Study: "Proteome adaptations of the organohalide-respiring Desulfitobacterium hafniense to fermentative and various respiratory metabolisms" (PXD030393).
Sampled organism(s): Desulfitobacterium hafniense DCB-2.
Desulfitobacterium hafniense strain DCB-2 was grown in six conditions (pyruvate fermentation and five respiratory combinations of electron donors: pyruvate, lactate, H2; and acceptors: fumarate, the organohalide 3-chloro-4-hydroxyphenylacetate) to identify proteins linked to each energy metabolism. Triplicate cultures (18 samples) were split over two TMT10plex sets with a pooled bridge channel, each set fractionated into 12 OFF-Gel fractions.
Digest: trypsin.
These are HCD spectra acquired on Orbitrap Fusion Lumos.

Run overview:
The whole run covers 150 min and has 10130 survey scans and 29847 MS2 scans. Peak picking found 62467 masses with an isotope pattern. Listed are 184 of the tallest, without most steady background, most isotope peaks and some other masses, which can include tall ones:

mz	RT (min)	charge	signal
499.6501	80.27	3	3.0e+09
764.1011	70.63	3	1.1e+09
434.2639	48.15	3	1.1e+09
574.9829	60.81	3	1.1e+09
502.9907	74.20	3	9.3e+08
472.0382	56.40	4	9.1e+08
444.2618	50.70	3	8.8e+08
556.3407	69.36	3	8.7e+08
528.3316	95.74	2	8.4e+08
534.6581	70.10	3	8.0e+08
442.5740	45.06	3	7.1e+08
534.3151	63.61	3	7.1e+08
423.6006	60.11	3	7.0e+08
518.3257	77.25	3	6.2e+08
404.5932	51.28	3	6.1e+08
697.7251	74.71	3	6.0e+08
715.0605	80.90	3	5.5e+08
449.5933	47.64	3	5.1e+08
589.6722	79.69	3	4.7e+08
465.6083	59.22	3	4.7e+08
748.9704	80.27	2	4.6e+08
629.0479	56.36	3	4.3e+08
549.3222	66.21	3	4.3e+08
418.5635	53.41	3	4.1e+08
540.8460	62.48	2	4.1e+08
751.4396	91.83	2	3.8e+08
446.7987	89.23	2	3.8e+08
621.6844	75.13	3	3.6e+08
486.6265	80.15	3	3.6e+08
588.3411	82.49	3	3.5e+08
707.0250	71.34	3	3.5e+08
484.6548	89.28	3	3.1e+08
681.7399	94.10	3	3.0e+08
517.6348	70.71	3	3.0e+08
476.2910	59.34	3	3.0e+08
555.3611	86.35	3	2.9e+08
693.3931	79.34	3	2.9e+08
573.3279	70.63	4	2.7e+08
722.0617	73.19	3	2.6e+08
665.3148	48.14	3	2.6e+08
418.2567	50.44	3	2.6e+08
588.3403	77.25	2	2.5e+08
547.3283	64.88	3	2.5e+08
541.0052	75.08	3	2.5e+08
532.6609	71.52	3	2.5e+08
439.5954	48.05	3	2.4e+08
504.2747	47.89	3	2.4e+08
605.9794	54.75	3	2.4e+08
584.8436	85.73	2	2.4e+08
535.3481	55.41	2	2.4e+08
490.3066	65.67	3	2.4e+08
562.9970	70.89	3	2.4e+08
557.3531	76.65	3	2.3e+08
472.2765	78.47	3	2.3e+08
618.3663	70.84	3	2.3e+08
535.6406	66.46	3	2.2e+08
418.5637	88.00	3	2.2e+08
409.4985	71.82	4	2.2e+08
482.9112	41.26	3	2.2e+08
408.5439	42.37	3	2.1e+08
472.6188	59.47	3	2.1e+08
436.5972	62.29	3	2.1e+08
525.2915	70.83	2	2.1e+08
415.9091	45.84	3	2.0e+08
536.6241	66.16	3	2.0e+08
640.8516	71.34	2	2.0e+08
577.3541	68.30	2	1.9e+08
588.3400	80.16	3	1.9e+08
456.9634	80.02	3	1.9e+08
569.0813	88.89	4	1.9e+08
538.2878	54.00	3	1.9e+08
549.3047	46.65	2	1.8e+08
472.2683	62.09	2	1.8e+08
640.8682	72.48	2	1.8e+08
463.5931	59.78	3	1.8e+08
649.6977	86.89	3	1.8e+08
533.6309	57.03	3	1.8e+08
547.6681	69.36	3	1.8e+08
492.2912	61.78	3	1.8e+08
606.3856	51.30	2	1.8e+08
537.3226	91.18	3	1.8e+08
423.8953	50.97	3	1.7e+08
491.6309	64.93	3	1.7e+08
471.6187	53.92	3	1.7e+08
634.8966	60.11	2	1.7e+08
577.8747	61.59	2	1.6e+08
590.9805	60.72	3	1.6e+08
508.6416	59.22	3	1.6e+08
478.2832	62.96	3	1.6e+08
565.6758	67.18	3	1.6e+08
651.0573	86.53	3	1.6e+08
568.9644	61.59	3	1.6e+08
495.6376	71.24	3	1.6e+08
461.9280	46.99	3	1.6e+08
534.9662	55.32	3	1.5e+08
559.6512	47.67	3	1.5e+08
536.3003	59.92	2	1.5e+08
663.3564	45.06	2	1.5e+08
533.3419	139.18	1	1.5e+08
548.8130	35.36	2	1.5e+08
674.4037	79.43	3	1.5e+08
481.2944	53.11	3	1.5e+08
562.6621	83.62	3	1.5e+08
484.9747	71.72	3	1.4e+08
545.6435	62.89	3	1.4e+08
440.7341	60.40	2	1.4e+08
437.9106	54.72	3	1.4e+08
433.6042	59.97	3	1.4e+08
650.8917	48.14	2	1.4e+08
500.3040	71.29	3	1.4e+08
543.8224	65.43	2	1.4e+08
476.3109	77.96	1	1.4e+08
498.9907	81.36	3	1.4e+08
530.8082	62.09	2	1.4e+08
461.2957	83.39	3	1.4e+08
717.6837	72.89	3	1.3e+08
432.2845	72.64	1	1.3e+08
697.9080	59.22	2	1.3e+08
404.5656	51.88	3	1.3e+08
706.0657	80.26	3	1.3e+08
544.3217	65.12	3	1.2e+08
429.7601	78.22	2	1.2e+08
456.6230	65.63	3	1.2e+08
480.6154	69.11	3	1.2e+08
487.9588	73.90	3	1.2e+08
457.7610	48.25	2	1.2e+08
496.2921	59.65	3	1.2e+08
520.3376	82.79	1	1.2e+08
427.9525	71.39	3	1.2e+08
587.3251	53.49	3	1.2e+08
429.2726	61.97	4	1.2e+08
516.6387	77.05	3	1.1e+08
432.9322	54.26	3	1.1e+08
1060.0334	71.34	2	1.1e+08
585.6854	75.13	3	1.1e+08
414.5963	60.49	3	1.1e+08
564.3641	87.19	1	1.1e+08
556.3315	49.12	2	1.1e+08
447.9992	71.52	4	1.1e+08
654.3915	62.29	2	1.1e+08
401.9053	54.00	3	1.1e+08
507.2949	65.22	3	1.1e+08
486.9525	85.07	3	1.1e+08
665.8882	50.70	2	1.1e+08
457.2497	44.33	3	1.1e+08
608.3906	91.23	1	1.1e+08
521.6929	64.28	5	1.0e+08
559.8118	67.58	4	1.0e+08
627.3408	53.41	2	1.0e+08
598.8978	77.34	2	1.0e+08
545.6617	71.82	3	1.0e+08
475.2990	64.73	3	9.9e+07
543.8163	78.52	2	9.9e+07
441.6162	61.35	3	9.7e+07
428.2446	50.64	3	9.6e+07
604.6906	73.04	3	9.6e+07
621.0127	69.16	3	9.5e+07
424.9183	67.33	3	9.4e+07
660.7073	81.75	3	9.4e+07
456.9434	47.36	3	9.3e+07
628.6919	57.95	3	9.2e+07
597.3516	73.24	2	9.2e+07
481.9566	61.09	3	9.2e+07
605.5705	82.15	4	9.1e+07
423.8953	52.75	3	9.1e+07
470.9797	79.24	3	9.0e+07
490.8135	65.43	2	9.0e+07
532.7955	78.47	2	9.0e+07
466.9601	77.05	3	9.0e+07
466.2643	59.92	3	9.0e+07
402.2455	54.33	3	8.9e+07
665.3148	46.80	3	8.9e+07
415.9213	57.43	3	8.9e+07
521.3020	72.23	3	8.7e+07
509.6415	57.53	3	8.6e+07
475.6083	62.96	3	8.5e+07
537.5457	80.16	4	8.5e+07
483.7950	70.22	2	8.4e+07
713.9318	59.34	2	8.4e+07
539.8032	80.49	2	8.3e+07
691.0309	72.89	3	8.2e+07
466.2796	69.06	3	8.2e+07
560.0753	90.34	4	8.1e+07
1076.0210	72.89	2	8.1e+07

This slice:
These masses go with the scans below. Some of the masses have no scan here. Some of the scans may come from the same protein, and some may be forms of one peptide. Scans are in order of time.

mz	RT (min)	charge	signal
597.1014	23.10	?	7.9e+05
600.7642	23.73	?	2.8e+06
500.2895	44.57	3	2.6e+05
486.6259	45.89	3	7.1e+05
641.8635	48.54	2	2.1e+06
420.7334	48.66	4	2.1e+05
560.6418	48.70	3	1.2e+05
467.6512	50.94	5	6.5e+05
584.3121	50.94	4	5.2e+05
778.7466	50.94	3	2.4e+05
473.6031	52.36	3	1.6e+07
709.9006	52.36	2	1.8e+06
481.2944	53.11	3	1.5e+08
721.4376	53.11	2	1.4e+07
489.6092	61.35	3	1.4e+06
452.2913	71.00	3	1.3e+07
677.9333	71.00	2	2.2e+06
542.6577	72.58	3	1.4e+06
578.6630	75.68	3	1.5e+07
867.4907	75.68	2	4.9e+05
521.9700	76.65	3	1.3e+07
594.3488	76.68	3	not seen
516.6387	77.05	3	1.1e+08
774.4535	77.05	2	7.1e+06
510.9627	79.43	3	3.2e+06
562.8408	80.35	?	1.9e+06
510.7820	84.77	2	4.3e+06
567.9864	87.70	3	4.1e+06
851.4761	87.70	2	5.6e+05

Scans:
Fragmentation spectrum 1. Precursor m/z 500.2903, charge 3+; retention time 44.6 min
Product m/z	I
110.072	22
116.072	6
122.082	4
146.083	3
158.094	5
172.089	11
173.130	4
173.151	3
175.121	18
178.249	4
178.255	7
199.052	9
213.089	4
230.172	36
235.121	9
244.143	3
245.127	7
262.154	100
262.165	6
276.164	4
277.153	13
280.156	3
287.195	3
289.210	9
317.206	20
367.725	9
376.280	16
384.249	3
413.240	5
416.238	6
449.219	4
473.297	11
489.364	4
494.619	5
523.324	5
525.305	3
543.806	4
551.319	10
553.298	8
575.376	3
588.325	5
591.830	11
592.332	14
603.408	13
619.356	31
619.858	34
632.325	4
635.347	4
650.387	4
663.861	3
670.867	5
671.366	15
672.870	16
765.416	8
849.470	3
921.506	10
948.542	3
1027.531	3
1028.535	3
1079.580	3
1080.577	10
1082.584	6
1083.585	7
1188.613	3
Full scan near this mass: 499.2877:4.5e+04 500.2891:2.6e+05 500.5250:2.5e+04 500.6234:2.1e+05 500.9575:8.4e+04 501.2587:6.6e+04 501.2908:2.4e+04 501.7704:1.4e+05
ID: [TMT6plex]-SPHVN[Deamidated]K[TMT6plex]DSR
Certainty: very strong, 99%
Alternatives: none in contention
Source protein: Small ribosomal subunit protein uS10 (rpsJ, B8G1W5)
Peak assignments: 110.072 (immonium H), 158.094 (y1-NH3+), 175.121 (y1+), 230.172 (whole tag), 235.121 (internal-PH), 244.143 (y2-H2O+), 245.127 (y2-NH3+), 262.154 (y2+), 276.164 (b3++), 289.210 (a1+), 317.206 (b1+), 367.725 (y4++), 416.238 (y5-H2O++), 449.219 (internal-PHVN[Deamidated]), 473.297 (internal-N[Deamidated]K[TMT6plex]), 494.619 (precursor-NH3+++), 523.324 (a3+), 551.319 (b3+), 588.325 (internal-N[Deamidated]K[TMT6plex]D), 591.830 (y8++), 592.332 (y8++ isotope), 619.356 (b7++), 619.858 (b7++ isotope), 650.387 (b4+), 765.416 (b5+), 849.470 (y5+), 921.506 (internal-PHVN[Deamidated]K[TMT6plex]D), 948.542 (y6+)

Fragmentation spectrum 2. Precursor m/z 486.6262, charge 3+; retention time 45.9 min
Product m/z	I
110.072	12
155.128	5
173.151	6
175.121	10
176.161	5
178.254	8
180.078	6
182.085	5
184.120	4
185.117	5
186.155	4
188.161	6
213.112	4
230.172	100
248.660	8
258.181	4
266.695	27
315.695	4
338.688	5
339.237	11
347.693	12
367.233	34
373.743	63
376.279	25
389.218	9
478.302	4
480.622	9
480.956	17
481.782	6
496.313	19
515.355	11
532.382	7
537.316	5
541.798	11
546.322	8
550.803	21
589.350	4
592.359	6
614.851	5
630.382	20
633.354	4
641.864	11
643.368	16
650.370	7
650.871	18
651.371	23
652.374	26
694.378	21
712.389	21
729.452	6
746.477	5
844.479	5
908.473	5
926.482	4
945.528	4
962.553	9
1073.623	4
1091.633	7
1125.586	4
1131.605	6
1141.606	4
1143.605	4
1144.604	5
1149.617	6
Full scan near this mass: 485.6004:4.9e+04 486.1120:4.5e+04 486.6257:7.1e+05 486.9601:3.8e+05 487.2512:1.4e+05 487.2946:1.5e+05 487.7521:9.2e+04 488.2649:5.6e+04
ID: unknown

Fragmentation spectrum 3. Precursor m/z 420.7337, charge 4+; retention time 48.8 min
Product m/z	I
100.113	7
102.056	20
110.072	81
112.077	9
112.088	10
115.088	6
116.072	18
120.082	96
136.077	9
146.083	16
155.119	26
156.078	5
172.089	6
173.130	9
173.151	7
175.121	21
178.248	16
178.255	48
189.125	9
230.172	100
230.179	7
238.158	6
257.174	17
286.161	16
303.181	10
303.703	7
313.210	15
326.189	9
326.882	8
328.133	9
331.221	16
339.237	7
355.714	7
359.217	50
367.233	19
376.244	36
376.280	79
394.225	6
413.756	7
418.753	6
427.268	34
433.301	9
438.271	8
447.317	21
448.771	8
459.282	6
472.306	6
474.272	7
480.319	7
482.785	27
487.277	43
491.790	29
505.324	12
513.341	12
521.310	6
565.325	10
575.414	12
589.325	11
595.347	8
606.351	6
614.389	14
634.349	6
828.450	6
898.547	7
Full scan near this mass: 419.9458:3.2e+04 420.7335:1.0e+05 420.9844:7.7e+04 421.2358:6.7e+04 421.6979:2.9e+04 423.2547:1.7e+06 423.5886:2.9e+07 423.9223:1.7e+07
ID: [TMT6plex]-EQFEM[Oxidation]RTHK[TMT6plex]
Certainty: very strong, 99%
Alternatives: none in contention
Source protein: Small ribosomal subunit protein uS10 (rpsJ, B8G1W5)
Peak assignments: 102.056 (immonium E), 110.072 (immonium H), 112.088 (immonium R-NH3), 120.082 (immonium F), 230.172 (whole tag), 257.174 (y2++), 331.221 (a1+), 359.217 (b1+), 376.280 (y1+), 459.282 (a2+), 487.277 (b2+), 513.341 (y2+), 606.351 (a3+), 614.389 (y3+), 634.349 (b3+)

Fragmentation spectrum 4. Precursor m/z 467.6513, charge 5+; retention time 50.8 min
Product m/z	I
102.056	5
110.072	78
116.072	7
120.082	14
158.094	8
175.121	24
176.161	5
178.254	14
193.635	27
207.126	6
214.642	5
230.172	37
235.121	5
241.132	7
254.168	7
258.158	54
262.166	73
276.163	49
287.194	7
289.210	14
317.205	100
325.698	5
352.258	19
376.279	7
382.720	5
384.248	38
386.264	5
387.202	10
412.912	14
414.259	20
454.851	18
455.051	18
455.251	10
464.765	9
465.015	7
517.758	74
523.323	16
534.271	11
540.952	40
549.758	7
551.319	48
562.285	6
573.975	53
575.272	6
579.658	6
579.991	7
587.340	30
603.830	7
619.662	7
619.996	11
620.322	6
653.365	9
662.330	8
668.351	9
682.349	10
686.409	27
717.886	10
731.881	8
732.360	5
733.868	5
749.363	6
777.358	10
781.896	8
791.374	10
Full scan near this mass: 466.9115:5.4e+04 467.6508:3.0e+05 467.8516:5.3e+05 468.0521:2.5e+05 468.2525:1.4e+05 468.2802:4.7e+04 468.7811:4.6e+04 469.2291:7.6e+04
Compared with scan 1, the neutral mass is about 835.37 Da heavier. Recurring here: scan 1's b1+, b3+, b3++ and y1+.
ID: [TMT6plex]-SPHVNK[TMT6plex]DSREQFEM[Oxidation]R
Certainty: very strong, 99%
Alternatives: none in contention
Source protein: Small ribosomal subunit protein uS10 (rpsJ, B8G1W5)
Peak assignments: 102.056 (immonium E), 110.072 (immonium H), 120.082 (immonium F), 158.094 (y1-NH3+), 175.121 (y1+), 230.172 (whole tag), 258.158 (y2-CH4SO+), 276.163 (b3++), 289.210 (a1+), 317.205 (b1+), 325.698 (b4++), 382.720 (b5++), 386.264 (a2+), 387.202 (y3-CH4SO+), 412.912 (b7+++), 414.259 (b2+), 454.851 (precursor-CH4SO^5), 455.051 (precursor-CH4SO^5 isotope), 455.251 (precursor-CH4SO^5 2nd isotope), 517.758 (y8-CH4SO++), 523.323 (a3+), 534.271 (y4-CH4SO+), 549.758 (y8++), 551.319 (b3+), 562.285 (y11+++), 579.658 (b11+++), 579.991 (b11+++ isotope), 587.340 (internal-NK[TMT6plex]D), 662.330 (y5-CH4SO+), 686.409 (internal-VNK[TMT6plex]D), 791.374 (y6-CH4SO+)

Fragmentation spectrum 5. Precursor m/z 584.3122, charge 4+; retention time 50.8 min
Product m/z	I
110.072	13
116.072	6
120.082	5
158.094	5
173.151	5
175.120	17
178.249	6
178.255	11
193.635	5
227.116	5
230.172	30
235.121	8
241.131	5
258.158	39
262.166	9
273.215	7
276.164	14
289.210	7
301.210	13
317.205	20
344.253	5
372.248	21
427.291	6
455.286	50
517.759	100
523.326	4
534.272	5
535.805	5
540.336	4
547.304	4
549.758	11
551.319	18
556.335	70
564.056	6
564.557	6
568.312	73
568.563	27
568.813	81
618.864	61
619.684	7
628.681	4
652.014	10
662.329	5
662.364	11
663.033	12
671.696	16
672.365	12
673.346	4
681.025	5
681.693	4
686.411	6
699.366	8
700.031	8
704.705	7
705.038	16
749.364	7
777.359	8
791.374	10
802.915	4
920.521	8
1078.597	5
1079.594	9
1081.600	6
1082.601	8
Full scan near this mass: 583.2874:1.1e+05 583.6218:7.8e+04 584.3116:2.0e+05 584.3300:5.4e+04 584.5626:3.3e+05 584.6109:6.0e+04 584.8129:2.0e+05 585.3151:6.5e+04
The same neutral mass as scan 4, in a different charge state and at about the same time. Recurring here: that scan's b1+, b3+, b3++, y1+ and y8++.
ID: [TMT6plex]-SPHVNK[TMT6plex]DSREQFEM[Oxidation]R
Certainty: very strong, 99%
Alternatives: none in contention
Source protein: Small ribosomal subunit protein uS10 (rpsJ, B8G1W5)
Peak assignments: 110.072 (immonium H), 120.082 (immonium F), 158.094 (y1-NH3+), 175.120 (y1+), 230.172 (whole tag), 258.158 (y2-CH4SO+), 276.164 (b3++), 289.210 (a1+), 317.205 (b1+), 517.759 (y8-CH4SO++), 523.326 (a3+), 534.272 (y4-CH4SO+), 549.758 (y8++), 551.319 (b3+), 568.312 (precursor-CH4SO++++), 568.563 (precursor-CH4SO++++ isotope), 618.864 (b7++), 628.681 (b12+++), 662.329 (y5-CH4SO+), 671.696 (b13+++), 673.346 (y14+++), 686.411 (internal-VNK[TMT6plex]D), 791.374 (y6-CH4SO+), 920.521 (internal-PHVNK[TMT6plex]D)

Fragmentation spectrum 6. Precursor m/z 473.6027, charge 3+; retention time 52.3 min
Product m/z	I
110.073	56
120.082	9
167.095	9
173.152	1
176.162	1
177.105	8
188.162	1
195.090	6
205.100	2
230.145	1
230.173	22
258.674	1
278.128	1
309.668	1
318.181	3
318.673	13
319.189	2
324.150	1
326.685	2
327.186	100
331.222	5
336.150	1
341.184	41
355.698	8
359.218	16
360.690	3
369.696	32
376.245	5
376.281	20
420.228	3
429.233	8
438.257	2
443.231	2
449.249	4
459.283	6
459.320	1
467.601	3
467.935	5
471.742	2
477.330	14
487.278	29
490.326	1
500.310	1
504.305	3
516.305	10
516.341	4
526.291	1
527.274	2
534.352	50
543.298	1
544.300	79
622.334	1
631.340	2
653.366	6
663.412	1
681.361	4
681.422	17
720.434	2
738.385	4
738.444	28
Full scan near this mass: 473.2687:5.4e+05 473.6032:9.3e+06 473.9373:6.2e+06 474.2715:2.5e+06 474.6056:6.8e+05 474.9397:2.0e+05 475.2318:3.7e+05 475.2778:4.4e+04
ID: [TMT6plex]-EQGHGFGTK[TMT6plex]
Certainty: very strong, 99%
Alternatives: none in contention
Source protein: Signal transduction histidine kinase regulating citrate/malate metabolism (Dhaf_2424, B8FU38)
Peak assignments: 110.073 (immonium H), 120.082 (immonium F), 167.095 (internal-GH-CO), 177.105 (internal-GF-CO), 195.090 (internal-GH), 205.100 (internal-GF), 230.173 (whole tag), 258.674 (y3-H2O++), 331.222 (a1+), 341.184 (b4++), 359.218 (b1+), 360.690 (b5-H2O++), 369.696 (b5++), 376.281 (y1+), 438.257 (y6++), 443.231 (b6++), 459.283 (a2+), 459.320 (y2-H2O+), 467.601 (precursor-H2O+++), 467.935 (precursor-H2O+++ isotope), 471.742 (b7++), 477.330 (y2+), 487.278 (b2+), 516.305 (a3+), 516.341 (y3-H2O+), 526.291 (b3-H2O+), 527.274 (b3-NH3+), 534.352 (y3+), 544.300 (b3+), 653.366 (a4+), 663.412 (y4-H2O+), 681.361 (b4+), 681.422 (y4+), 720.434 (y5-H2O+), 738.385 (b5+), 738.444 (y5+)

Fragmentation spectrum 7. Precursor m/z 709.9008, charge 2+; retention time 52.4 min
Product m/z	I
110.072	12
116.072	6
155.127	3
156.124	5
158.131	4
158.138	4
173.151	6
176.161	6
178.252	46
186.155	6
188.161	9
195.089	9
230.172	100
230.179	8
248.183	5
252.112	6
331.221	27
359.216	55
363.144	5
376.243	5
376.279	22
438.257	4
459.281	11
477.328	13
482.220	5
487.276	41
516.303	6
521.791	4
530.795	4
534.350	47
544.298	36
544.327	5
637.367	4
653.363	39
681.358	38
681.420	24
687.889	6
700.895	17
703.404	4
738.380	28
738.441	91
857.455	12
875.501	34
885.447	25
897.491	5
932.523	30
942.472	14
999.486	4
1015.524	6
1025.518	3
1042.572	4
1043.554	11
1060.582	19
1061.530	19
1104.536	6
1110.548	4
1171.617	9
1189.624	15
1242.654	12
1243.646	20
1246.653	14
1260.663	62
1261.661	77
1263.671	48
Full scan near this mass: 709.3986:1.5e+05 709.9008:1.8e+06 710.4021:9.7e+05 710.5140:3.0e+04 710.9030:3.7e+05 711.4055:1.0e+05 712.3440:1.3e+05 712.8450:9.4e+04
The same neutral mass as scan 6, at another charge and at about the same time. The peaks in common include scan 6's b4+, b5+, y1+, y2+, y3+, y4+, y5+ and y6++.
ID: [TMT6plex]-EQGHGFGTK[TMT6plex]
Certainty: very strong, 99%
Alternatives: none in contention
Source protein: Signal transduction histidine kinase regulating citrate/malate metabolism (Dhaf_2424, B8FU38)
Peak assignments: 110.072 (immonium H), 195.089 (internal-GH), 230.172 (whole tag), 252.112 (internal-GHG), 331.221 (a1+), 359.216 (b1+), 376.279 (y1+), 438.257 (y6++), 459.281 (a2+), 477.328 (y2+), 487.276 (b2+), 516.303 (a3+), 521.791 (y8-H2O++), 530.795 (y8++), 534.350 (y3+), 544.298 (b3+), 653.363 (a4+), 681.358 (b4+), 681.420 (y4+), 700.895 (precursor-H2O++), 738.380 (b5+), 738.441 (y5+), 857.455 (a6+), 875.501 (y6+), 885.447 (b6+), 932.523 (y7+), 942.472 (b7+), 1025.518 (b8-H2O+), 1042.572 (y8-H2O+), 1043.554 (y8-NH3+), 1060.582 (y8+)

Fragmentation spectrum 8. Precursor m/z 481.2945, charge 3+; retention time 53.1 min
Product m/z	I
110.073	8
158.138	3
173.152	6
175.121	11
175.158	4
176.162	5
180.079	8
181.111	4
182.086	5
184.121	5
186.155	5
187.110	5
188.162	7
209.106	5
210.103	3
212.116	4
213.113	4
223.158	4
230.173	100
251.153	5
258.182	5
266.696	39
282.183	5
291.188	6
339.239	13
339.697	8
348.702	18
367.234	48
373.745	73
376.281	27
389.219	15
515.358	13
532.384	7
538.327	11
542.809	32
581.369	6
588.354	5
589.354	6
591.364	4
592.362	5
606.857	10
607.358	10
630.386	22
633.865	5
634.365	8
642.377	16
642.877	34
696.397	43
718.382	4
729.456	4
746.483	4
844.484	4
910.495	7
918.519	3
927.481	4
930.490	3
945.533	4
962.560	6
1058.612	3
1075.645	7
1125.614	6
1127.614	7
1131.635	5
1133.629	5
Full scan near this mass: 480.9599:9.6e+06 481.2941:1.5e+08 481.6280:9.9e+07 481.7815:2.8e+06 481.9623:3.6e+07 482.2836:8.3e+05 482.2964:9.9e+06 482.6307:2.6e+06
ID: [TMT6plex]-HLTDVDRK[TMT6plex]
Certainty: very strong, 99%
Alternatives: none in contention
Source protein: Redox-sensing transcriptional repressor Rex (rex, B8FVF9)
Peak assignments: 110.073 (immonium H), 184.121 (b1++), 230.173 (whole tag), 258.182 (y2-NH3++), 266.696 (y2++), 282.183 (b3-H2O++), 291.188 (b3++), 339.239 (a1+), 339.697 (b4-H2O++), 348.702 (b4++), 367.234 (b1+), 373.745 (y4++), 376.281 (y1+), 515.358 (y2-NH3+), 532.384 (y2+), 538.327 (y7++), 581.369 (b3+), 630.386 (y3-NH3+), 696.397 (b4+), 729.456 (y4-NH3+), 746.483 (y4+), 844.484 (y5-NH3+), 910.495 (b6+), 945.533 (y6-NH3+), 962.560 (y6+), 1058.612 (y7-NH3+), 1075.645 (y7+)

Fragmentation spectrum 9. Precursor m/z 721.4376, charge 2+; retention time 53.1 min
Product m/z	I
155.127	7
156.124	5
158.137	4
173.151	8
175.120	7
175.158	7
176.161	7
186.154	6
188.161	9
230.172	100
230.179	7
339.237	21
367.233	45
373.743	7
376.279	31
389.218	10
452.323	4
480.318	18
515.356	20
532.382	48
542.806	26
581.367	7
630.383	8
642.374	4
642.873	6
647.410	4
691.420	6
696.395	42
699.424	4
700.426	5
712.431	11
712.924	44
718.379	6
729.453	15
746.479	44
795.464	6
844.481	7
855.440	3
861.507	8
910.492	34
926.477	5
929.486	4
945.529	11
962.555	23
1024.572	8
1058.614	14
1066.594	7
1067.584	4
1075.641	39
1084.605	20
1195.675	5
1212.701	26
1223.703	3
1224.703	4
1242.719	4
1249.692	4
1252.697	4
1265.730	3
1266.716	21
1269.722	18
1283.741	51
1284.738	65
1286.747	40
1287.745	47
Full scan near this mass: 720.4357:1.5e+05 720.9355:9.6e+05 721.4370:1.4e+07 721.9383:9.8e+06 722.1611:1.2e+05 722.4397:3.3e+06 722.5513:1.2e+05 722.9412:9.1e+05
Same neutral mass as scan 8, at another charge and at about the same time. Recurring here: scan 8's b4+, b6+, y1+, y2+, y4+, y4++, y6+ and y7+.
ID: [TMT6plex]-HLTDVDRK[TMT6plex]
Certainty: very strong, 99%
Alternatives: none in contention
Source protein: Redox-sensing transcriptional repressor Rex (rex, B8FVF9)
Peak assignments: 230.172 (whole tag), 339.237 (a1+), 367.233 (b1+), 373.743 (y4++), 376.279 (y1+), 452.323 (a2+), 480.318 (b2+), 515.356 (y2-NH3+), 532.382 (y2+), 581.367 (b3+), 630.383 (y3-NH3+), 647.410 (y3+), 696.395 (b4+), 712.431 (precursor-H2O++), 712.924 (precursor-NH3++), 729.453 (y4-NH3+), 746.479 (y4+), 795.464 (b5+), 844.481 (y5-NH3+), 861.507 (y5+), 910.492 (b6+), 945.529 (y6-NH3+), 962.555 (y6+), 1058.614 (y7-NH3+), 1066.594 (b7+), 1075.641 (y7+)

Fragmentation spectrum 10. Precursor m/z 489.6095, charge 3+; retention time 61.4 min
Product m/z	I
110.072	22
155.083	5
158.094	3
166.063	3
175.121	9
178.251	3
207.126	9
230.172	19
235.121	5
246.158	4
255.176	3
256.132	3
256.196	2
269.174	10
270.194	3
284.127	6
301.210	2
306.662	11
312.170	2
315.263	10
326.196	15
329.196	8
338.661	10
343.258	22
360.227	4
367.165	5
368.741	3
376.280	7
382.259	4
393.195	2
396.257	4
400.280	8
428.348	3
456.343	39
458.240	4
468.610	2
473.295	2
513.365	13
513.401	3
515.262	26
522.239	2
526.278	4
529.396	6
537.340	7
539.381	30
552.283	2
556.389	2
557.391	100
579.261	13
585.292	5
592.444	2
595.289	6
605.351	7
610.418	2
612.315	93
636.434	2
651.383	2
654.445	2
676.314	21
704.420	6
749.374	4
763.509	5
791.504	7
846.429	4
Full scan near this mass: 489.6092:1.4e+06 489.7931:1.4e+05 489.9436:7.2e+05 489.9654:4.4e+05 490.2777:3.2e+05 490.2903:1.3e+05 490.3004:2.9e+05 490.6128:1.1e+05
ID: [TMT6plex]-ILTPHPGEM[Oxidation]AR
Certainty: very strong, 99%
Alternatives: none in contention
Source protein: Bifunctional NAD(P)H-hydrate repair enzyme (nnrD, B8G279)
Peak assignments: 110.072 (immonium H), 155.083 (internal-PG), 158.094 (y1-NH3+), 175.121 (y1+), 207.126 (internal-PH-CO), 230.172 (whole tag), 235.121 (internal-PH), 246.158 (y2+), 284.127 (internal-PGE), 306.662 (y6-CH4SO++), 315.263 (a1+), 329.196 (y3-CH4SO+), 338.661 (y6++), 343.258 (b1+), 393.195 (y3+), 396.257 (b5++), 428.348 (a2+), 456.343 (b2+), 458.240 (y4-CH4SO+), 473.295 (b7++), 515.262 (y5-CH4SO+), 522.239 (y4+), 529.396 (a3+), 539.381 (b3-H2O+), 557.391 (b3+), 579.261 (y5+), 612.315 (y6-CH4SO+), 636.434 (b4-H2O+), 654.445 (b4+), 676.314 (y6+), 749.374 (y7-CH4SO+), 763.509 (a5+), 791.504 (b5+), 846.429 (y8-CH4SO+)

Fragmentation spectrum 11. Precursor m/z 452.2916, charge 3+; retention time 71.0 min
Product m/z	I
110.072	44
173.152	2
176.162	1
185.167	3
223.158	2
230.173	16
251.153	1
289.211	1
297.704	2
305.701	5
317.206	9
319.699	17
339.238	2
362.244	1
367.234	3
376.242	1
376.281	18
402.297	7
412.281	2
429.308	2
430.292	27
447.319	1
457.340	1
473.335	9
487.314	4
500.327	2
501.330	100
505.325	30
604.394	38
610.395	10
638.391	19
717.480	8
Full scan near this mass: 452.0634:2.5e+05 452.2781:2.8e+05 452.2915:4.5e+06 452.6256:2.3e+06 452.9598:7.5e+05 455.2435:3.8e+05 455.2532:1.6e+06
ID: [TMT6plex]-SIAHIVEK[TMT6plex]
Certainty: very strong, 99%
Alternatives: none in contention
Source protein: Signal transduction histidine kinase regulating citrate/malate metabolism (Dhaf_2424, B8FU38)
Peak assignments: 110.072 (immonium H), 223.158 (internal-HI-CO), 230.173 (whole tag), 251.153 (internal-HI), 289.211 (a1+), 317.206 (b1+), 319.699 (b4++), 367.234 (b5-H2O++), 376.242 (b5++), 376.281 (y1+), 402.297 (a2+), 412.281 (b2-H2O+), 430.292 (b2+), 473.335 (a3+), 487.314 (y2-H2O+), 501.330 (b3+), 505.325 (y2+), 604.394 (y3+), 610.395 (a4+), 638.391 (b4+), 717.480 (y4+)

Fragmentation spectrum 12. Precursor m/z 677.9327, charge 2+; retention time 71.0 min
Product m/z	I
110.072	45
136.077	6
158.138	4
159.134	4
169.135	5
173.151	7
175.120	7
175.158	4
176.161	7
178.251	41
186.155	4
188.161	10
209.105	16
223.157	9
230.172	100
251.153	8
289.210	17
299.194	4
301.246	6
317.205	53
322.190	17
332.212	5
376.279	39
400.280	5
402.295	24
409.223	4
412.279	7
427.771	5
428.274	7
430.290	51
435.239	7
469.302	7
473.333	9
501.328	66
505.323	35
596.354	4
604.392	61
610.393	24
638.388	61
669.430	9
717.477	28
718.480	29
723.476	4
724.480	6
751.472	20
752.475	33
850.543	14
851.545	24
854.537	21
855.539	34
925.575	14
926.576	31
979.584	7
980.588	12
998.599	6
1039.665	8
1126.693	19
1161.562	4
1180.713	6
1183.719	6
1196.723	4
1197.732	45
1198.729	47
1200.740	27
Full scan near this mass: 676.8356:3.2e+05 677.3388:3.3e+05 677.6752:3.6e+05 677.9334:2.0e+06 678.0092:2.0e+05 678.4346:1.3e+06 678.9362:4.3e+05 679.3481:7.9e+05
The same neutral mass as scan 11, at another charge and at about the same time. The peaks in common include scan 11's b1+, b2+, b3+, b4+, y1+, y2+, y3+ and y4+.
ID: [TMT6plex]-SIAHIVEK[TMT6plex]
Certainty: very strong, 99%
Alternatives: none in contention
Source protein: Signal transduction histidine kinase regulating citrate/malate metabolism (Dhaf_2424, B8FU38)
Peak assignments: 110.072 (immonium H), 209.105 (internal-AH), 223.157 (internal-HI-CO), 230.172 (whole tag), 251.153 (internal-HI), 289.210 (a1+), 317.205 (b1+), 322.190 (internal-IAH), 376.279 (y1+), 402.295 (a2+), 412.279 (b2-H2O+), 427.771 (y5++), 430.290 (b2+), 473.333 (a3+), 501.328 (b3+), 505.323 (y2+), 604.392 (y3+), 610.393 (a4+), 638.388 (b4+), 717.477 (y4+), 723.476 (a5+), 751.472 (b5+), 850.543 (b6+), 854.537 (y5+), 925.575 (y6+), 979.584 (b7+)

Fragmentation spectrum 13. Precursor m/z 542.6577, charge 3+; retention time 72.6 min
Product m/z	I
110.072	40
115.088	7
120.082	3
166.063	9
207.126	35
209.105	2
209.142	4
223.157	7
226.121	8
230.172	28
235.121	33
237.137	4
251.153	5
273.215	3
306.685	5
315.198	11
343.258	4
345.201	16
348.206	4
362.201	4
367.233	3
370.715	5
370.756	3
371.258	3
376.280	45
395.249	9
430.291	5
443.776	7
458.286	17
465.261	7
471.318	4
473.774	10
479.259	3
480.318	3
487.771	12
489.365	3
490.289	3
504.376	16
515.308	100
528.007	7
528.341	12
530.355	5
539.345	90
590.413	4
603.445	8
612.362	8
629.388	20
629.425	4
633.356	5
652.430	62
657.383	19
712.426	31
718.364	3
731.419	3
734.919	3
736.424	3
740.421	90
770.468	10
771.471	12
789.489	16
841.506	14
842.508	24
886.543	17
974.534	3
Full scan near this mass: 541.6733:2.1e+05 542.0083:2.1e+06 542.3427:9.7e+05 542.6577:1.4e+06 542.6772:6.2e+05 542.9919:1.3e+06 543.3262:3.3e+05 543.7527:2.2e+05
ID: [TMT6plex]-DLGPQPHIYK[TMT6plex]
Certainty: very strong, 99%
Alternatives: none in contention
Source protein: Amino acid permease-associated region (Dhaf_2592, B8FVB0)
Peak assignments: 110.072 (immonium H), 207.126 (internal-PH-CO), 223.157 (internal-HI-CO), 226.121 (internal-PQ), 230.172 (whole tag), 235.121 (internal-PH), 251.153 (internal-HI), 345.201 (b1+), 348.206 (internal-PHI), 376.280 (y1+), 395.249 (y4++), 430.291 (a2+), 443.776 (y5++), 458.286 (b2+), 479.259 (b7-NH3++), 487.771 (b7++), 515.308 (b3+), 539.345 (y2+), 612.362 (b4+), 652.430 (y3+), 712.426 (a5+), 740.421 (b5+), 789.489 (y4+), 886.543 (y5+), 974.534 (b7+)

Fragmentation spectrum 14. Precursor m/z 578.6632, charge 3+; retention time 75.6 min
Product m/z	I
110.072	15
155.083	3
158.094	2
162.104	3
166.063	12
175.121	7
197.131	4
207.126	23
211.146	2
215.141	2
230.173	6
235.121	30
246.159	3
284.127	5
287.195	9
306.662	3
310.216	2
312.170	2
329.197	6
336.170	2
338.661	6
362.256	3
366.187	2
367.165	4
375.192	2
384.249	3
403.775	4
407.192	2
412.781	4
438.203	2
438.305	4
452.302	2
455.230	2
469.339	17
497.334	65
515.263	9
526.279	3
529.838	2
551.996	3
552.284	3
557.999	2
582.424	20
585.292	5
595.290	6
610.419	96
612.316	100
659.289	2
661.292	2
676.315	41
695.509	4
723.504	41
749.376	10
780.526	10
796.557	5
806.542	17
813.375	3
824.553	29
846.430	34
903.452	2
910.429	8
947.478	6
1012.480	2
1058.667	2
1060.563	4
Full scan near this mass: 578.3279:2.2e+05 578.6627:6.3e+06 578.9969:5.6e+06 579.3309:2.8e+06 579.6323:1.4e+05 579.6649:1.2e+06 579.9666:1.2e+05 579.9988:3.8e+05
Relative to scan 10, the neutral mass is about 267.16 Da heavier. Shared peaks include scan 10's y1+, y2+, y6+ and y6++. Shifted by that mass, divided by the ion's charge: that scan's b1+ to 610.419 (b4+ here), b2+ to 723.504 (b5+ here), b3+ to 824.553 (b6+ here), b5+ to 1058.667 (b8+ here), b5++ to 529.838 (b8++ here).
ID: [TMT6plex]-GPLILTPHPGEM[Oxidation]AR
Certainty: very strong, 99%
Alternatives: none in contention
Source protein: Bifunctional NAD(P)H-hydrate repair enzyme (nnrD, B8G279)
Peak assignments: 110.072 (immonium H), 155.083 (internal-PG), 158.094 (y1-NH3+), 175.121 (y1+), 197.131 (internal-LT-H2O), 207.126 (internal-PH-CO), 211.146 (internal-PL), 215.141 (internal-LT), 230.173 (whole tag), 235.121 (internal-PH), 246.159 (y2+), 284.127 (internal-PGE), 287.195 (b1+), 306.662 (y6-CH4SO++), 329.197 (y3-CH4SO+), 336.170 (internal-TPH), 338.661 (y6++), 375.192 (y7-CH4SO++), 384.249 (b2+), 407.192 (y7++), 469.339 (a3+), 497.334 (b3+), 515.263 (y5-CH4SO+), 529.838 (b8++), 582.424 (a4+), 610.419 (b4+), 612.316 (y6-CH4SO+), 659.289 (y6-NH3+), 676.315 (y6+), 695.509 (a5+), 723.504 (b5+), 749.376 (y7-CH4SO+), 796.557 (a6+), 806.542 (b6-H2O+), 813.375 (y7+), 824.553 (b6+), 846.430 (y8-CH4SO+), 910.429 (y8+), 947.478 (y9-CH4SO+), 1058.667 (b8+), 1060.563 (y10-CH4SO+)

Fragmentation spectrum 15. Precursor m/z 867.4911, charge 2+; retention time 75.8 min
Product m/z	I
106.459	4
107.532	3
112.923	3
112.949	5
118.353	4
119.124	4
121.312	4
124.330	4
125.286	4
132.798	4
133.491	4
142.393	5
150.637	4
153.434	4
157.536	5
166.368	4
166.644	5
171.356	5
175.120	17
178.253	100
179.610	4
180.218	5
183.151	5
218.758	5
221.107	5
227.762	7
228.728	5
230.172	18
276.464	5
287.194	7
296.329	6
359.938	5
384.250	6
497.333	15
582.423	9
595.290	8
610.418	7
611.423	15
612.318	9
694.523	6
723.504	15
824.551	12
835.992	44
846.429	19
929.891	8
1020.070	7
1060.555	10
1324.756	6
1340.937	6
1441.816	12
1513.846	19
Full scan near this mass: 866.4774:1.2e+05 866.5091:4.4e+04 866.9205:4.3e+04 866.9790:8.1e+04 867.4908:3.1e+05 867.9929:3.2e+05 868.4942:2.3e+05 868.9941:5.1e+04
The same neutral mass as scan 14, in a different charge state and at about the same time. Recurring here: scan 14's b1+, b2+, b3+, b4+, b5+, b6+ and y1+.
ID: [TMT6plex]-GPLILTPHPGEM[Oxidation]AR
Certainty: very strong, 99%
Alternatives: none in contention
Source protein: Bifunctional NAD(P)H-hydrate repair enzyme (nnrD, B8G279)
Peak assignments: 175.120 (y1+), 230.172 (whole tag), 287.194 (b1+), 384.250 (b2+), 497.333 (b3+), 582.423 (a4+), 610.418 (b4+), 612.318 (y6-CH4SO+), 723.504 (b5+), 824.551 (b6+), 846.429 (y8-CH4SO+), 1060.555 (y10-CH4SO+)

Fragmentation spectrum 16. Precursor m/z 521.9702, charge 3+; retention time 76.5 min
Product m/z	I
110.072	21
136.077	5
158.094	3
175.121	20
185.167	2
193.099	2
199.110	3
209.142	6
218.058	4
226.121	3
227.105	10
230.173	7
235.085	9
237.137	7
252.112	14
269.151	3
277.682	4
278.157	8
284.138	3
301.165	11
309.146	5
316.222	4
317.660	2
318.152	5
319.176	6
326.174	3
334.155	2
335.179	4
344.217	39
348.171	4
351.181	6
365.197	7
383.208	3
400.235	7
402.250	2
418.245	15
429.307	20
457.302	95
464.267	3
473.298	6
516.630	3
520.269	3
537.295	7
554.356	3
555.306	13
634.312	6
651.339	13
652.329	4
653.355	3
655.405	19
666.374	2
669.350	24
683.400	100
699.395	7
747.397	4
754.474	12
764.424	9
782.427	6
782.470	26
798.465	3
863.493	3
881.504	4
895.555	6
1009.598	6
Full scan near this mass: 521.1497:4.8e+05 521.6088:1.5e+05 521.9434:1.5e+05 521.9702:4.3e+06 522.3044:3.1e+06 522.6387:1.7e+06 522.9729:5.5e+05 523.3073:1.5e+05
ID: none found

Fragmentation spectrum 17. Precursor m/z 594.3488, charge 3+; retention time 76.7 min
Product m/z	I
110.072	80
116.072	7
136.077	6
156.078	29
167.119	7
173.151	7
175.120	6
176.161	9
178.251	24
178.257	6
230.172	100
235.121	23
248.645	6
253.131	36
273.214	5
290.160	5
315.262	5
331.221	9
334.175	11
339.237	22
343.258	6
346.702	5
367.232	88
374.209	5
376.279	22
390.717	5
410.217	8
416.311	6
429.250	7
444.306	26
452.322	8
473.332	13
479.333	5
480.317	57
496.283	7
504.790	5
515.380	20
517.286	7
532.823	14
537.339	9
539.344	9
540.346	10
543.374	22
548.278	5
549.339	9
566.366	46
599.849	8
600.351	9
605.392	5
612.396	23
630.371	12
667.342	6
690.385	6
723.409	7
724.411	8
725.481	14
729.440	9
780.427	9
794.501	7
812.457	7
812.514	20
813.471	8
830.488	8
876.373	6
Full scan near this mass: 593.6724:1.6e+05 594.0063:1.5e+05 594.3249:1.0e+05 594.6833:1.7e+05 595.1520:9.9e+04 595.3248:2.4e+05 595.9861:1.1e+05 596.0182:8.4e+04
ID: [TMT6plex]-HQDGLLVVGC[Carbamidomethyl]PK[TMT6plex]
Certainty: very strong, 99%
Alternatives: none in contention
Source protein: histidine kinase (Dhaf_3868, B8FS96)
Peak assignments: 110.072 (immonium H), 230.172 (whole tag), 334.175 (b4++), 339.237 (a1+), 367.232 (b1+), 376.279 (y1+), 390.717 (b5++), 473.332 (y2+), 549.339 (y8-NH3++), 667.342 (b4+), 690.385 (y4+), 780.427 (b5+)

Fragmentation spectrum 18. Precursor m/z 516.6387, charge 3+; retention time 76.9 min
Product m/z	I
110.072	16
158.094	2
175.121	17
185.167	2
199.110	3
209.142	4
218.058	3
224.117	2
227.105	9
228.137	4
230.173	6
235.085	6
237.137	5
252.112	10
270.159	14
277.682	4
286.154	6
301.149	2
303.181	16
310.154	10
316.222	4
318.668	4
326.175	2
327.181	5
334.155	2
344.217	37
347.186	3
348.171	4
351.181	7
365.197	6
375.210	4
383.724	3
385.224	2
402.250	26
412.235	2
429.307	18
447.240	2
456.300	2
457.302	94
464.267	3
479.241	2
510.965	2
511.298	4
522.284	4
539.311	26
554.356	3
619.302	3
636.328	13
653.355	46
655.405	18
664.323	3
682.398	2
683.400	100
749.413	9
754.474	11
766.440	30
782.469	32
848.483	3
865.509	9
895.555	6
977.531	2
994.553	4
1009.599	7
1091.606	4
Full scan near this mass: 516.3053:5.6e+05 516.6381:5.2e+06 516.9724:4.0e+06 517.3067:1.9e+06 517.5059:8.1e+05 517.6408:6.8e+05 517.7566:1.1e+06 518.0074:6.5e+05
ID: [TMT6plex]-NLPEVLNHVQR
Certainty: very strong, 99%
Alternatives: none in contention
Source protein: Precorrin-2 C20-methyltransferase (Dhaf_1297, B8G235)
Peak assignments: 110.072 (immonium H), 158.094 (y1-NH3+), 175.121 (y1+), 199.110 (internal-PE-CO), 209.142 (internal-HV-CO), 224.117 (internal-NH-CO), 227.105 (internal-PE), 228.137 (internal-LN), 230.173 (whole tag), 237.137 (internal-HV), 252.112 (internal-NH), 270.159 (y4++), 286.154 (y2-NH3+), 303.181 (y2+), 316.222 (a1+), 318.668 (y5-NH3++), 326.175 (internal-PEV), 327.181 (y5++), 344.217 (b1+), 351.181 (internal-NHV), 365.197 (internal-LNH), 375.210 (y6-NH3++), 383.724 (y6++), 385.224 (y3-NH3+), 402.250 (y3+), 429.307 (a2+), 457.302 (b2+), 464.267 (internal-VLNH), 479.241 (internal-NHVQ), 510.965 (precursor-NH3+++), 522.284 (y4-NH3+), 539.311 (y4+), 554.356 (b3+), 636.328 (y5-NH3+), 653.355 (y5+), 655.405 (a4+), 683.400 (b4+), 749.413 (y6-NH3+), 754.474 (a5+), 766.440 (y6+), 782.469 (b5+), 848.483 (y7-NH3+), 865.509 (y7+), 895.555 (b6+), 977.531 (y8-NH3+), 994.553 (y8+), 1009.599 (b7+), 1091.606 (y9+)

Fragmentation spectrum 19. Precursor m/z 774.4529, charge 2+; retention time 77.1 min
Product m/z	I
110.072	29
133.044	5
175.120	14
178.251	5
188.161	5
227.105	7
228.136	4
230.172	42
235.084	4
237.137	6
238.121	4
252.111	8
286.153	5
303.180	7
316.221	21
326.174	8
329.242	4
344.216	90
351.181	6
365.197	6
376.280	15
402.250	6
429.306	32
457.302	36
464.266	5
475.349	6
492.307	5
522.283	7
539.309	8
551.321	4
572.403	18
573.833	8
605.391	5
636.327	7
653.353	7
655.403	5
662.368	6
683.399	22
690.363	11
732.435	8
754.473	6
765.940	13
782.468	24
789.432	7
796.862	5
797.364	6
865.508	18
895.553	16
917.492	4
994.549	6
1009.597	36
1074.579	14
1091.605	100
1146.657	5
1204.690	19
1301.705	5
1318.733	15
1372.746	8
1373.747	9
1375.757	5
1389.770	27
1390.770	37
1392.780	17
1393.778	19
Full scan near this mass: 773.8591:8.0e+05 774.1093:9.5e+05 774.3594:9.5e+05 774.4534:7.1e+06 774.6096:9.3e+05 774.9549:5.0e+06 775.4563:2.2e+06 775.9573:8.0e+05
The same neutral mass as scan 18, at another charge and at about the same time. Shared peaks include that scan's y1+, y2+, y3+, y4+, y5+, y7+, y8+ and y9+.
ID: [TMT6plex]-NLPEVLNHVQR
Certainty: very strong, 99%
Alternatives: none in contention
Source protein: Precorrin-2 C20-methyltransferase (Dhaf_1297, B8G235)
Peak assignments: 110.072 (immonium H), 175.120 (y1+), 227.105 (internal-PE), 228.136 (internal-LN), 230.172 (whole tag), 237.137 (internal-HV), 252.111 (internal-NH), 286.153 (y2-NH3+), 303.180 (y2+), 316.221 (a1+), 326.174 (internal-PEV), 344.216 (b1+), 351.181 (internal-NHV), 365.197 (internal-LNH), 402.250 (y3+), 429.306 (a2+), 457.302 (b2+), 464.266 (internal-VLNH), 522.283 (y4-NH3+), 539.309 (y4+), 573.833 (b8++), 636.327 (y5-NH3+), 653.353 (y5+), 655.403 (a4+), 683.399 (b4+), 690.363 (internal-PEVLNH), 754.473 (a5+), 765.940 (precursor-NH3++), 782.468 (b5+), 865.508 (y7+), 895.553 (b6+), 994.549 (y8+), 1009.597 (b7+), 1074.579 (y9-NH3+), 1091.605 (y9+), 1146.657 (b8+), 1204.690 (y10+)

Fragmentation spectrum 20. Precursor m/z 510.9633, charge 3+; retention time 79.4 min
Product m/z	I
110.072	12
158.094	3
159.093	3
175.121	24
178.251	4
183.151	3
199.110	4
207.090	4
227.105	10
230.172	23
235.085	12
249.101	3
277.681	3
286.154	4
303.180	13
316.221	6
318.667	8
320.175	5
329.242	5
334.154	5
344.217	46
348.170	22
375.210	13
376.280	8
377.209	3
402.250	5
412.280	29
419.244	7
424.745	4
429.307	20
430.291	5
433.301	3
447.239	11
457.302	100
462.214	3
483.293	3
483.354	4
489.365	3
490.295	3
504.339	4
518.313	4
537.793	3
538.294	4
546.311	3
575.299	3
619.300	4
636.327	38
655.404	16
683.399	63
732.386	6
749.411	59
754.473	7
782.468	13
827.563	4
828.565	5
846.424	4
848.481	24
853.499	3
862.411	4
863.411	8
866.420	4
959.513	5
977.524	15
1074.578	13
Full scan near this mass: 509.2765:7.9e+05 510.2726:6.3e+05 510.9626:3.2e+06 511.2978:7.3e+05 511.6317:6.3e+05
Compared with scan 19, this peptide measures about 17.02 Da lighter. The peaks in common include that scan's b1+, b2+, b4+, b5+, y1+, y2+ and y3+. Shifted by that mass: scan 19's y5+ to 636.327, y7+ to 848.481, y8+ to 977.524, y9+ to 1074.578.
ID: [TMT6plex]-NLPEVLN[Ammonia-loss]HVQR
Certainty: moderate, 75%
Alternatives: another sequence or form, very weak, 25%
Source protein: Precorrin-2 C20-methyltransferase (Dhaf_1297, B8G235), if the peptide is right
Peak assignments: 110.072 (immonium H), 158.094 (y1-NH3+), 175.121 (y1+), 199.110 (internal-PE-CO), 207.090 (internal-N[Ammonia-loss]H-CO), 227.105 (internal-PE), 230.172 (whole tag), 235.085 (internal-N[Ammonia-loss]H), 286.154 (y2-NH3+), 303.180 (y2+), 316.221 (a1+), 318.667 (y5++), 334.154 (internal-N[Ammonia-loss]HV), 344.217 (b1+), 348.170 (internal-LN[Ammonia-loss]H), 375.210 (y6++), 402.250 (y3+), 424.745 (y7++), 429.307 (a2+), 447.239 (internal-VLN[Ammonia-loss]H), 457.302 (b2+), 462.214 (internal-N[Ammonia-loss]HVQ), 537.793 (y9++), 538.294 (y9++ isotope), 619.300 (y5-NH3+), 636.327 (y5+), 655.404 (a4+), 683.399 (b4+), 732.386 (y6-NH3+), 749.411 (y6+), 754.473 (a5+), 782.468 (b5+), 848.481 (y7+), 959.513 (y8-H2O+), 977.524 (y8+), 1074.578 (y9+)

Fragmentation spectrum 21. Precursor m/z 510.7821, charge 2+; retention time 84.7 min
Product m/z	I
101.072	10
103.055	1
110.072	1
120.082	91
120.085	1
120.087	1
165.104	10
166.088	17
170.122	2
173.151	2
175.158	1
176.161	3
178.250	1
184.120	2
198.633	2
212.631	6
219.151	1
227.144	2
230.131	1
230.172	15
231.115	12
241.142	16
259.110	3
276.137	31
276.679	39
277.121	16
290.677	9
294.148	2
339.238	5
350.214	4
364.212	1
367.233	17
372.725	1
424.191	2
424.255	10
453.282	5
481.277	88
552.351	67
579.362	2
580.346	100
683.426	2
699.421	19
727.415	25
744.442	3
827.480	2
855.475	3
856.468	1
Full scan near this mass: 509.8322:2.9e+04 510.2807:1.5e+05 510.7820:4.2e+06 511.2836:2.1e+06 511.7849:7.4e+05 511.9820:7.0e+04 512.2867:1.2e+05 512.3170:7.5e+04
ID: [TMT6plex]-HGGVFQF
Certainty: very strong, 99%
Alternatives: none in contention
Source protein: Signal transduction histidine kinase regulating citrate/malate metabolism (Dhaf_2424, B8FU38)
Peak assignments: 101.072 (immonium Q), 110.072 (immonium H), 120.082 (immonium F), 166.088 (y1+), 230.172 (whole tag), 276.137 (y2-H2O+), 277.121 (y2-NH3+), 290.677 (b4++), 294.148 (y2+), 339.238 (a1+), 364.212 (b5++), 367.233 (b1+), 424.191 (y3-NH3+), 424.255 (b2+), 453.282 (a3+), 481.277 (b3+), 552.351 (a4+), 580.346 (b4+), 699.421 (a5+), 727.415 (b5+), 827.480 (a6+), 855.475 (b6+)

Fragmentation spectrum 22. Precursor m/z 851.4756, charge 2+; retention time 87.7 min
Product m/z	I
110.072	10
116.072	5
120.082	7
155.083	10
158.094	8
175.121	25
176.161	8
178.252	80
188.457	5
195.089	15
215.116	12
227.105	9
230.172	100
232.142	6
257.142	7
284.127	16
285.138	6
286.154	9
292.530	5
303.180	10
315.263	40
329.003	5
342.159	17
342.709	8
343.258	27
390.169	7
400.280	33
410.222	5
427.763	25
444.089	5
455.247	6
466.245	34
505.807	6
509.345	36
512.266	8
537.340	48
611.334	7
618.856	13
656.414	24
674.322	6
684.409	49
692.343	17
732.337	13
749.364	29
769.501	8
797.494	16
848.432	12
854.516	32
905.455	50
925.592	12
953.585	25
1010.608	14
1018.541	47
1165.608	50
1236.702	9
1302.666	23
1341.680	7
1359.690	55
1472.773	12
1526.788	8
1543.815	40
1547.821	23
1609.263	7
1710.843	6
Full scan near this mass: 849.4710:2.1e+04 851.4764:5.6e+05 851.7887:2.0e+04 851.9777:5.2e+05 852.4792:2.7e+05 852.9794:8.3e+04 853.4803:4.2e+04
ID: [TMT6plex]-LGHFLGVGPEYAGR
Certainty: very strong, 99%
Alternatives: none in contention
Source protein: Bifunctional NAD(P)H-hydrate repair enzyme (nnrD, B8G279)
Peak assignments: 110.072 (immonium H), 120.082 (immonium F), 155.083 (internal-GP), 158.094 (y1-NH3+), 175.121 (y1+), 195.089 (internal-GH), 215.116 (y2-NH3+), 227.105 (internal-PE), 230.172 (whole tag), 232.142 (y2+), 257.142 (internal-HF-CO), 284.127 (internal-GPE), 285.138 (internal-HF), 286.154 (y3-NH3+), 303.180 (y3+), 315.263 (a1+), 342.159 (internal-GHF), 343.258 (b1+), 390.169 (internal-PEY), 400.280 (b2+), 455.247 (internal-GHFL), 466.245 (y4+), 505.807 (b8++), 509.345 (a3+), 537.340 (b3+), 618.856 (b10++), 656.414 (a4+), 684.409 (b4+), 692.343 (y6+), 732.337 (y7-NH3+), 749.364 (y7+), 769.501 (a5+), 797.494 (b5+), 848.432 (y8+), 854.516 (b6+), 905.455 (y9+), 925.592 (a7+), 953.585 (b7+), 1010.608 (b8+), 1018.541 (y10+), 1165.608 (y11+), 1236.702 (b10+), 1302.666 (y12+), 1341.680 (y13-H2O+), 1359.690 (y13+)

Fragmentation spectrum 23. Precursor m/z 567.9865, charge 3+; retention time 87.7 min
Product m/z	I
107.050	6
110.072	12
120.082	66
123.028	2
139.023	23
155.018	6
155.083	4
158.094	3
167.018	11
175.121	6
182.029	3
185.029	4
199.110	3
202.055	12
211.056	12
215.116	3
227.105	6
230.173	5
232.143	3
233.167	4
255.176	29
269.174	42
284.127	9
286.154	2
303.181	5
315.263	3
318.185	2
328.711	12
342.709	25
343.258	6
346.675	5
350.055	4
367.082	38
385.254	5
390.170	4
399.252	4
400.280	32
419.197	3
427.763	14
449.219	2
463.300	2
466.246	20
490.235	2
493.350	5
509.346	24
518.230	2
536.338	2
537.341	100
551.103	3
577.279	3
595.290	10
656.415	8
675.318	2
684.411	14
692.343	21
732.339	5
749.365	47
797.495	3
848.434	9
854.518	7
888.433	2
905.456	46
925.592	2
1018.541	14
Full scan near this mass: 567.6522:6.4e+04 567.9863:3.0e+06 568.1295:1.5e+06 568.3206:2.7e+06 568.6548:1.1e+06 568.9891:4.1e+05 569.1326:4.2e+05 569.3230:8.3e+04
The same neutral mass as scan 22, in a different charge state and at about the same time. The peaks in common include that scan's y2+, y3+, y4+, y6+, y7+, y8+, y9+ and y10+.
ID: [TMT6plex]-LGHFLGVGPEYAGR
Certainty: very strong, 99%
Alternatives: none in contention
Source protein: Bifunctional NAD(P)H-hydrate repair enzyme (nnrD, B8G279)
Peak assignments: 110.072 (immonium H), 120.082 (immonium F), 155.083 (internal-GP), 158.094 (y1-NH3+), 175.121 (y1+), 199.110 (internal-PE-CO), 215.116 (y2-NH3+), 227.105 (internal-PE), 230.173 (whole tag), 232.143 (y2+), 269.174 (b3++), 284.127 (internal-GPE), 286.154 (y3-NH3+), 303.181 (y3+), 315.263 (a1+), 318.185 (internal-FLG), 342.709 (b4++), 343.258 (b1+), 346.675 (y6++), 390.170 (internal-PEY), 399.252 (b5++), 400.280 (b2+), 427.763 (b6++), 449.219 (y4-NH3+), 466.246 (y4+), 509.346 (a3+), 518.230 (internal-PEYAG), 537.341 (b3+), 577.279 (y5-H2O+), 595.290 (y5+), 656.415 (a4+), 675.318 (y6-NH3+), 684.411 (b4+), 692.343 (y6+), 732.339 (y7-NH3+), 749.365 (y7+), 797.495 (b5+), 848.434 (y8+), 854.518 (b6+), 888.433 (y9-NH3+), 905.456 (y9+), 1018.541 (y10+)

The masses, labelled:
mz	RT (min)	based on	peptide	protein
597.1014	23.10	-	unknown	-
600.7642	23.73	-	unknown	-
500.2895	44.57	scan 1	[TMT6plex]-SPHVN[Deamidated]K[TMT6plex]DSR	rpsJ
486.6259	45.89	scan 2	unknown	-
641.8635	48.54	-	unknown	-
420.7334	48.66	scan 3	[TMT6plex]-EQFEM[Oxidation]RTHK[TMT6plex]	rpsJ
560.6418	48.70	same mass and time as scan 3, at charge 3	[TMT6plex]-EQFEM[Oxidation]RTHK[TMT6plex]	rpsJ
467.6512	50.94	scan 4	[TMT6plex]-SPHVNK[TMT6plex]DSREQFEM[Oxidation]R	rpsJ
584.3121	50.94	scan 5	[TMT6plex]-SPHVNK[TMT6plex]DSREQFEM[Oxidation]R	rpsJ
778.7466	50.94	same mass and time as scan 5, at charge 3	[TMT6plex]-SPHVNK[TMT6plex]DSREQFEM[Oxidation]R	rpsJ
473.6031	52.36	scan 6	[TMT6plex]-EQGHGFGTK[TMT6plex]	Signal transduction histidine kinase regulating citrate/malate metabolism (B8FU38)
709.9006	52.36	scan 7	[TMT6plex]-EQGHGFGTK[TMT6plex]	Signal transduction histidine kinase regulating citrate/malate metabolism (B8FU38)
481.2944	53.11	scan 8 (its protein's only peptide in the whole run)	[TMT6plex]-HLTDVDRK[TMT6plex]	rex (rests on one peptide)
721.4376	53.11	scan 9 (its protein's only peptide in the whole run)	[TMT6plex]-HLTDVDRK[TMT6plex]	rex (rests on one peptide)
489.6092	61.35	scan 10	[TMT6plex]-ILTPHPGEM[Oxidation]AR	nnrD
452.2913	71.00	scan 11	[TMT6plex]-SIAHIVEK[TMT6plex]	Signal transduction histidine kinase regulating citrate/malate metabolism (B8FU38)
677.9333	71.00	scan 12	[TMT6plex]-SIAHIVEK[TMT6plex]	Signal transduction histidine kinase regulating citrate/malate metabolism (B8FU38)
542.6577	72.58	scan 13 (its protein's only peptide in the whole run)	[TMT6plex]-DLGPQPHIYK[TMT6plex]	Amino acid permease-associated region (B8FVB0) (rests on one peptide)
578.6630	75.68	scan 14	[TMT6plex]-GPLILTPHPGEM[Oxidation]AR	nnrD
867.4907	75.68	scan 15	[TMT6plex]-GPLILTPHPGEM[Oxidation]AR	nnrD
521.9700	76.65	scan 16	unknown	-
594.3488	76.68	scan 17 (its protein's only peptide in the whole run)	[TMT6plex]-HQDGLLVVGC[Carbamidomethyl]PK[TMT6plex]	histidine kinase (B8FS96) (rests on one peptide)
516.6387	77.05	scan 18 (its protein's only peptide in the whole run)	[TMT6plex]-NLPEVLNHVQR	Precorrin-2 C20-methyltransferase (B8G235) (rests on one peptide)
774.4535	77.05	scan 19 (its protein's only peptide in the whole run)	[TMT6plex]-NLPEVLNHVQR	Precorrin-2 C20-methyltransferase (B8G235) (rests on one peptide)
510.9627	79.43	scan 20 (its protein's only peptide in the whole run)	[TMT6plex]-NLPEVLN[Ammonia-loss]HVQR (uncertain)	Precorrin-2 C20-methyltransferase (B8G235), if the peptide is right (rests on one peptide)
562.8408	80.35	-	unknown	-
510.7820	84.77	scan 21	[TMT6plex]-HGGVFQF	Signal transduction histidine kinase regulating citrate/malate metabolism (B8FU38)
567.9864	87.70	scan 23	[TMT6plex]-LGHFLGVGPEYAGR	nnrD
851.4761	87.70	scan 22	[TMT6plex]-LGHFLGVGPEYAGR	nnrD

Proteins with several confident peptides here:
- Scans 1, 3, 4 and 5: 3 peptides of Small ribosomal subunit protein uS10 (rpsJ, B8G1W5). These scans cover residues 54-71 of its 102 residues.
- Scans 6, 7, 11, 12 and 21: 3 peptides of Signal transduction histidine kinase regulating citrate/malate metabolism (Dhaf_2424, B8FU38). These scans cover residues 387-410 of its 423 residues.
- Scans 10, 14, 15, 22 and 23: 3 peptides of Bifunctional NAD(P)H-hydrate repair enzyme (nnrD, B8G279). These scans cover residues 198-211 and 384-397 of its 521 residues.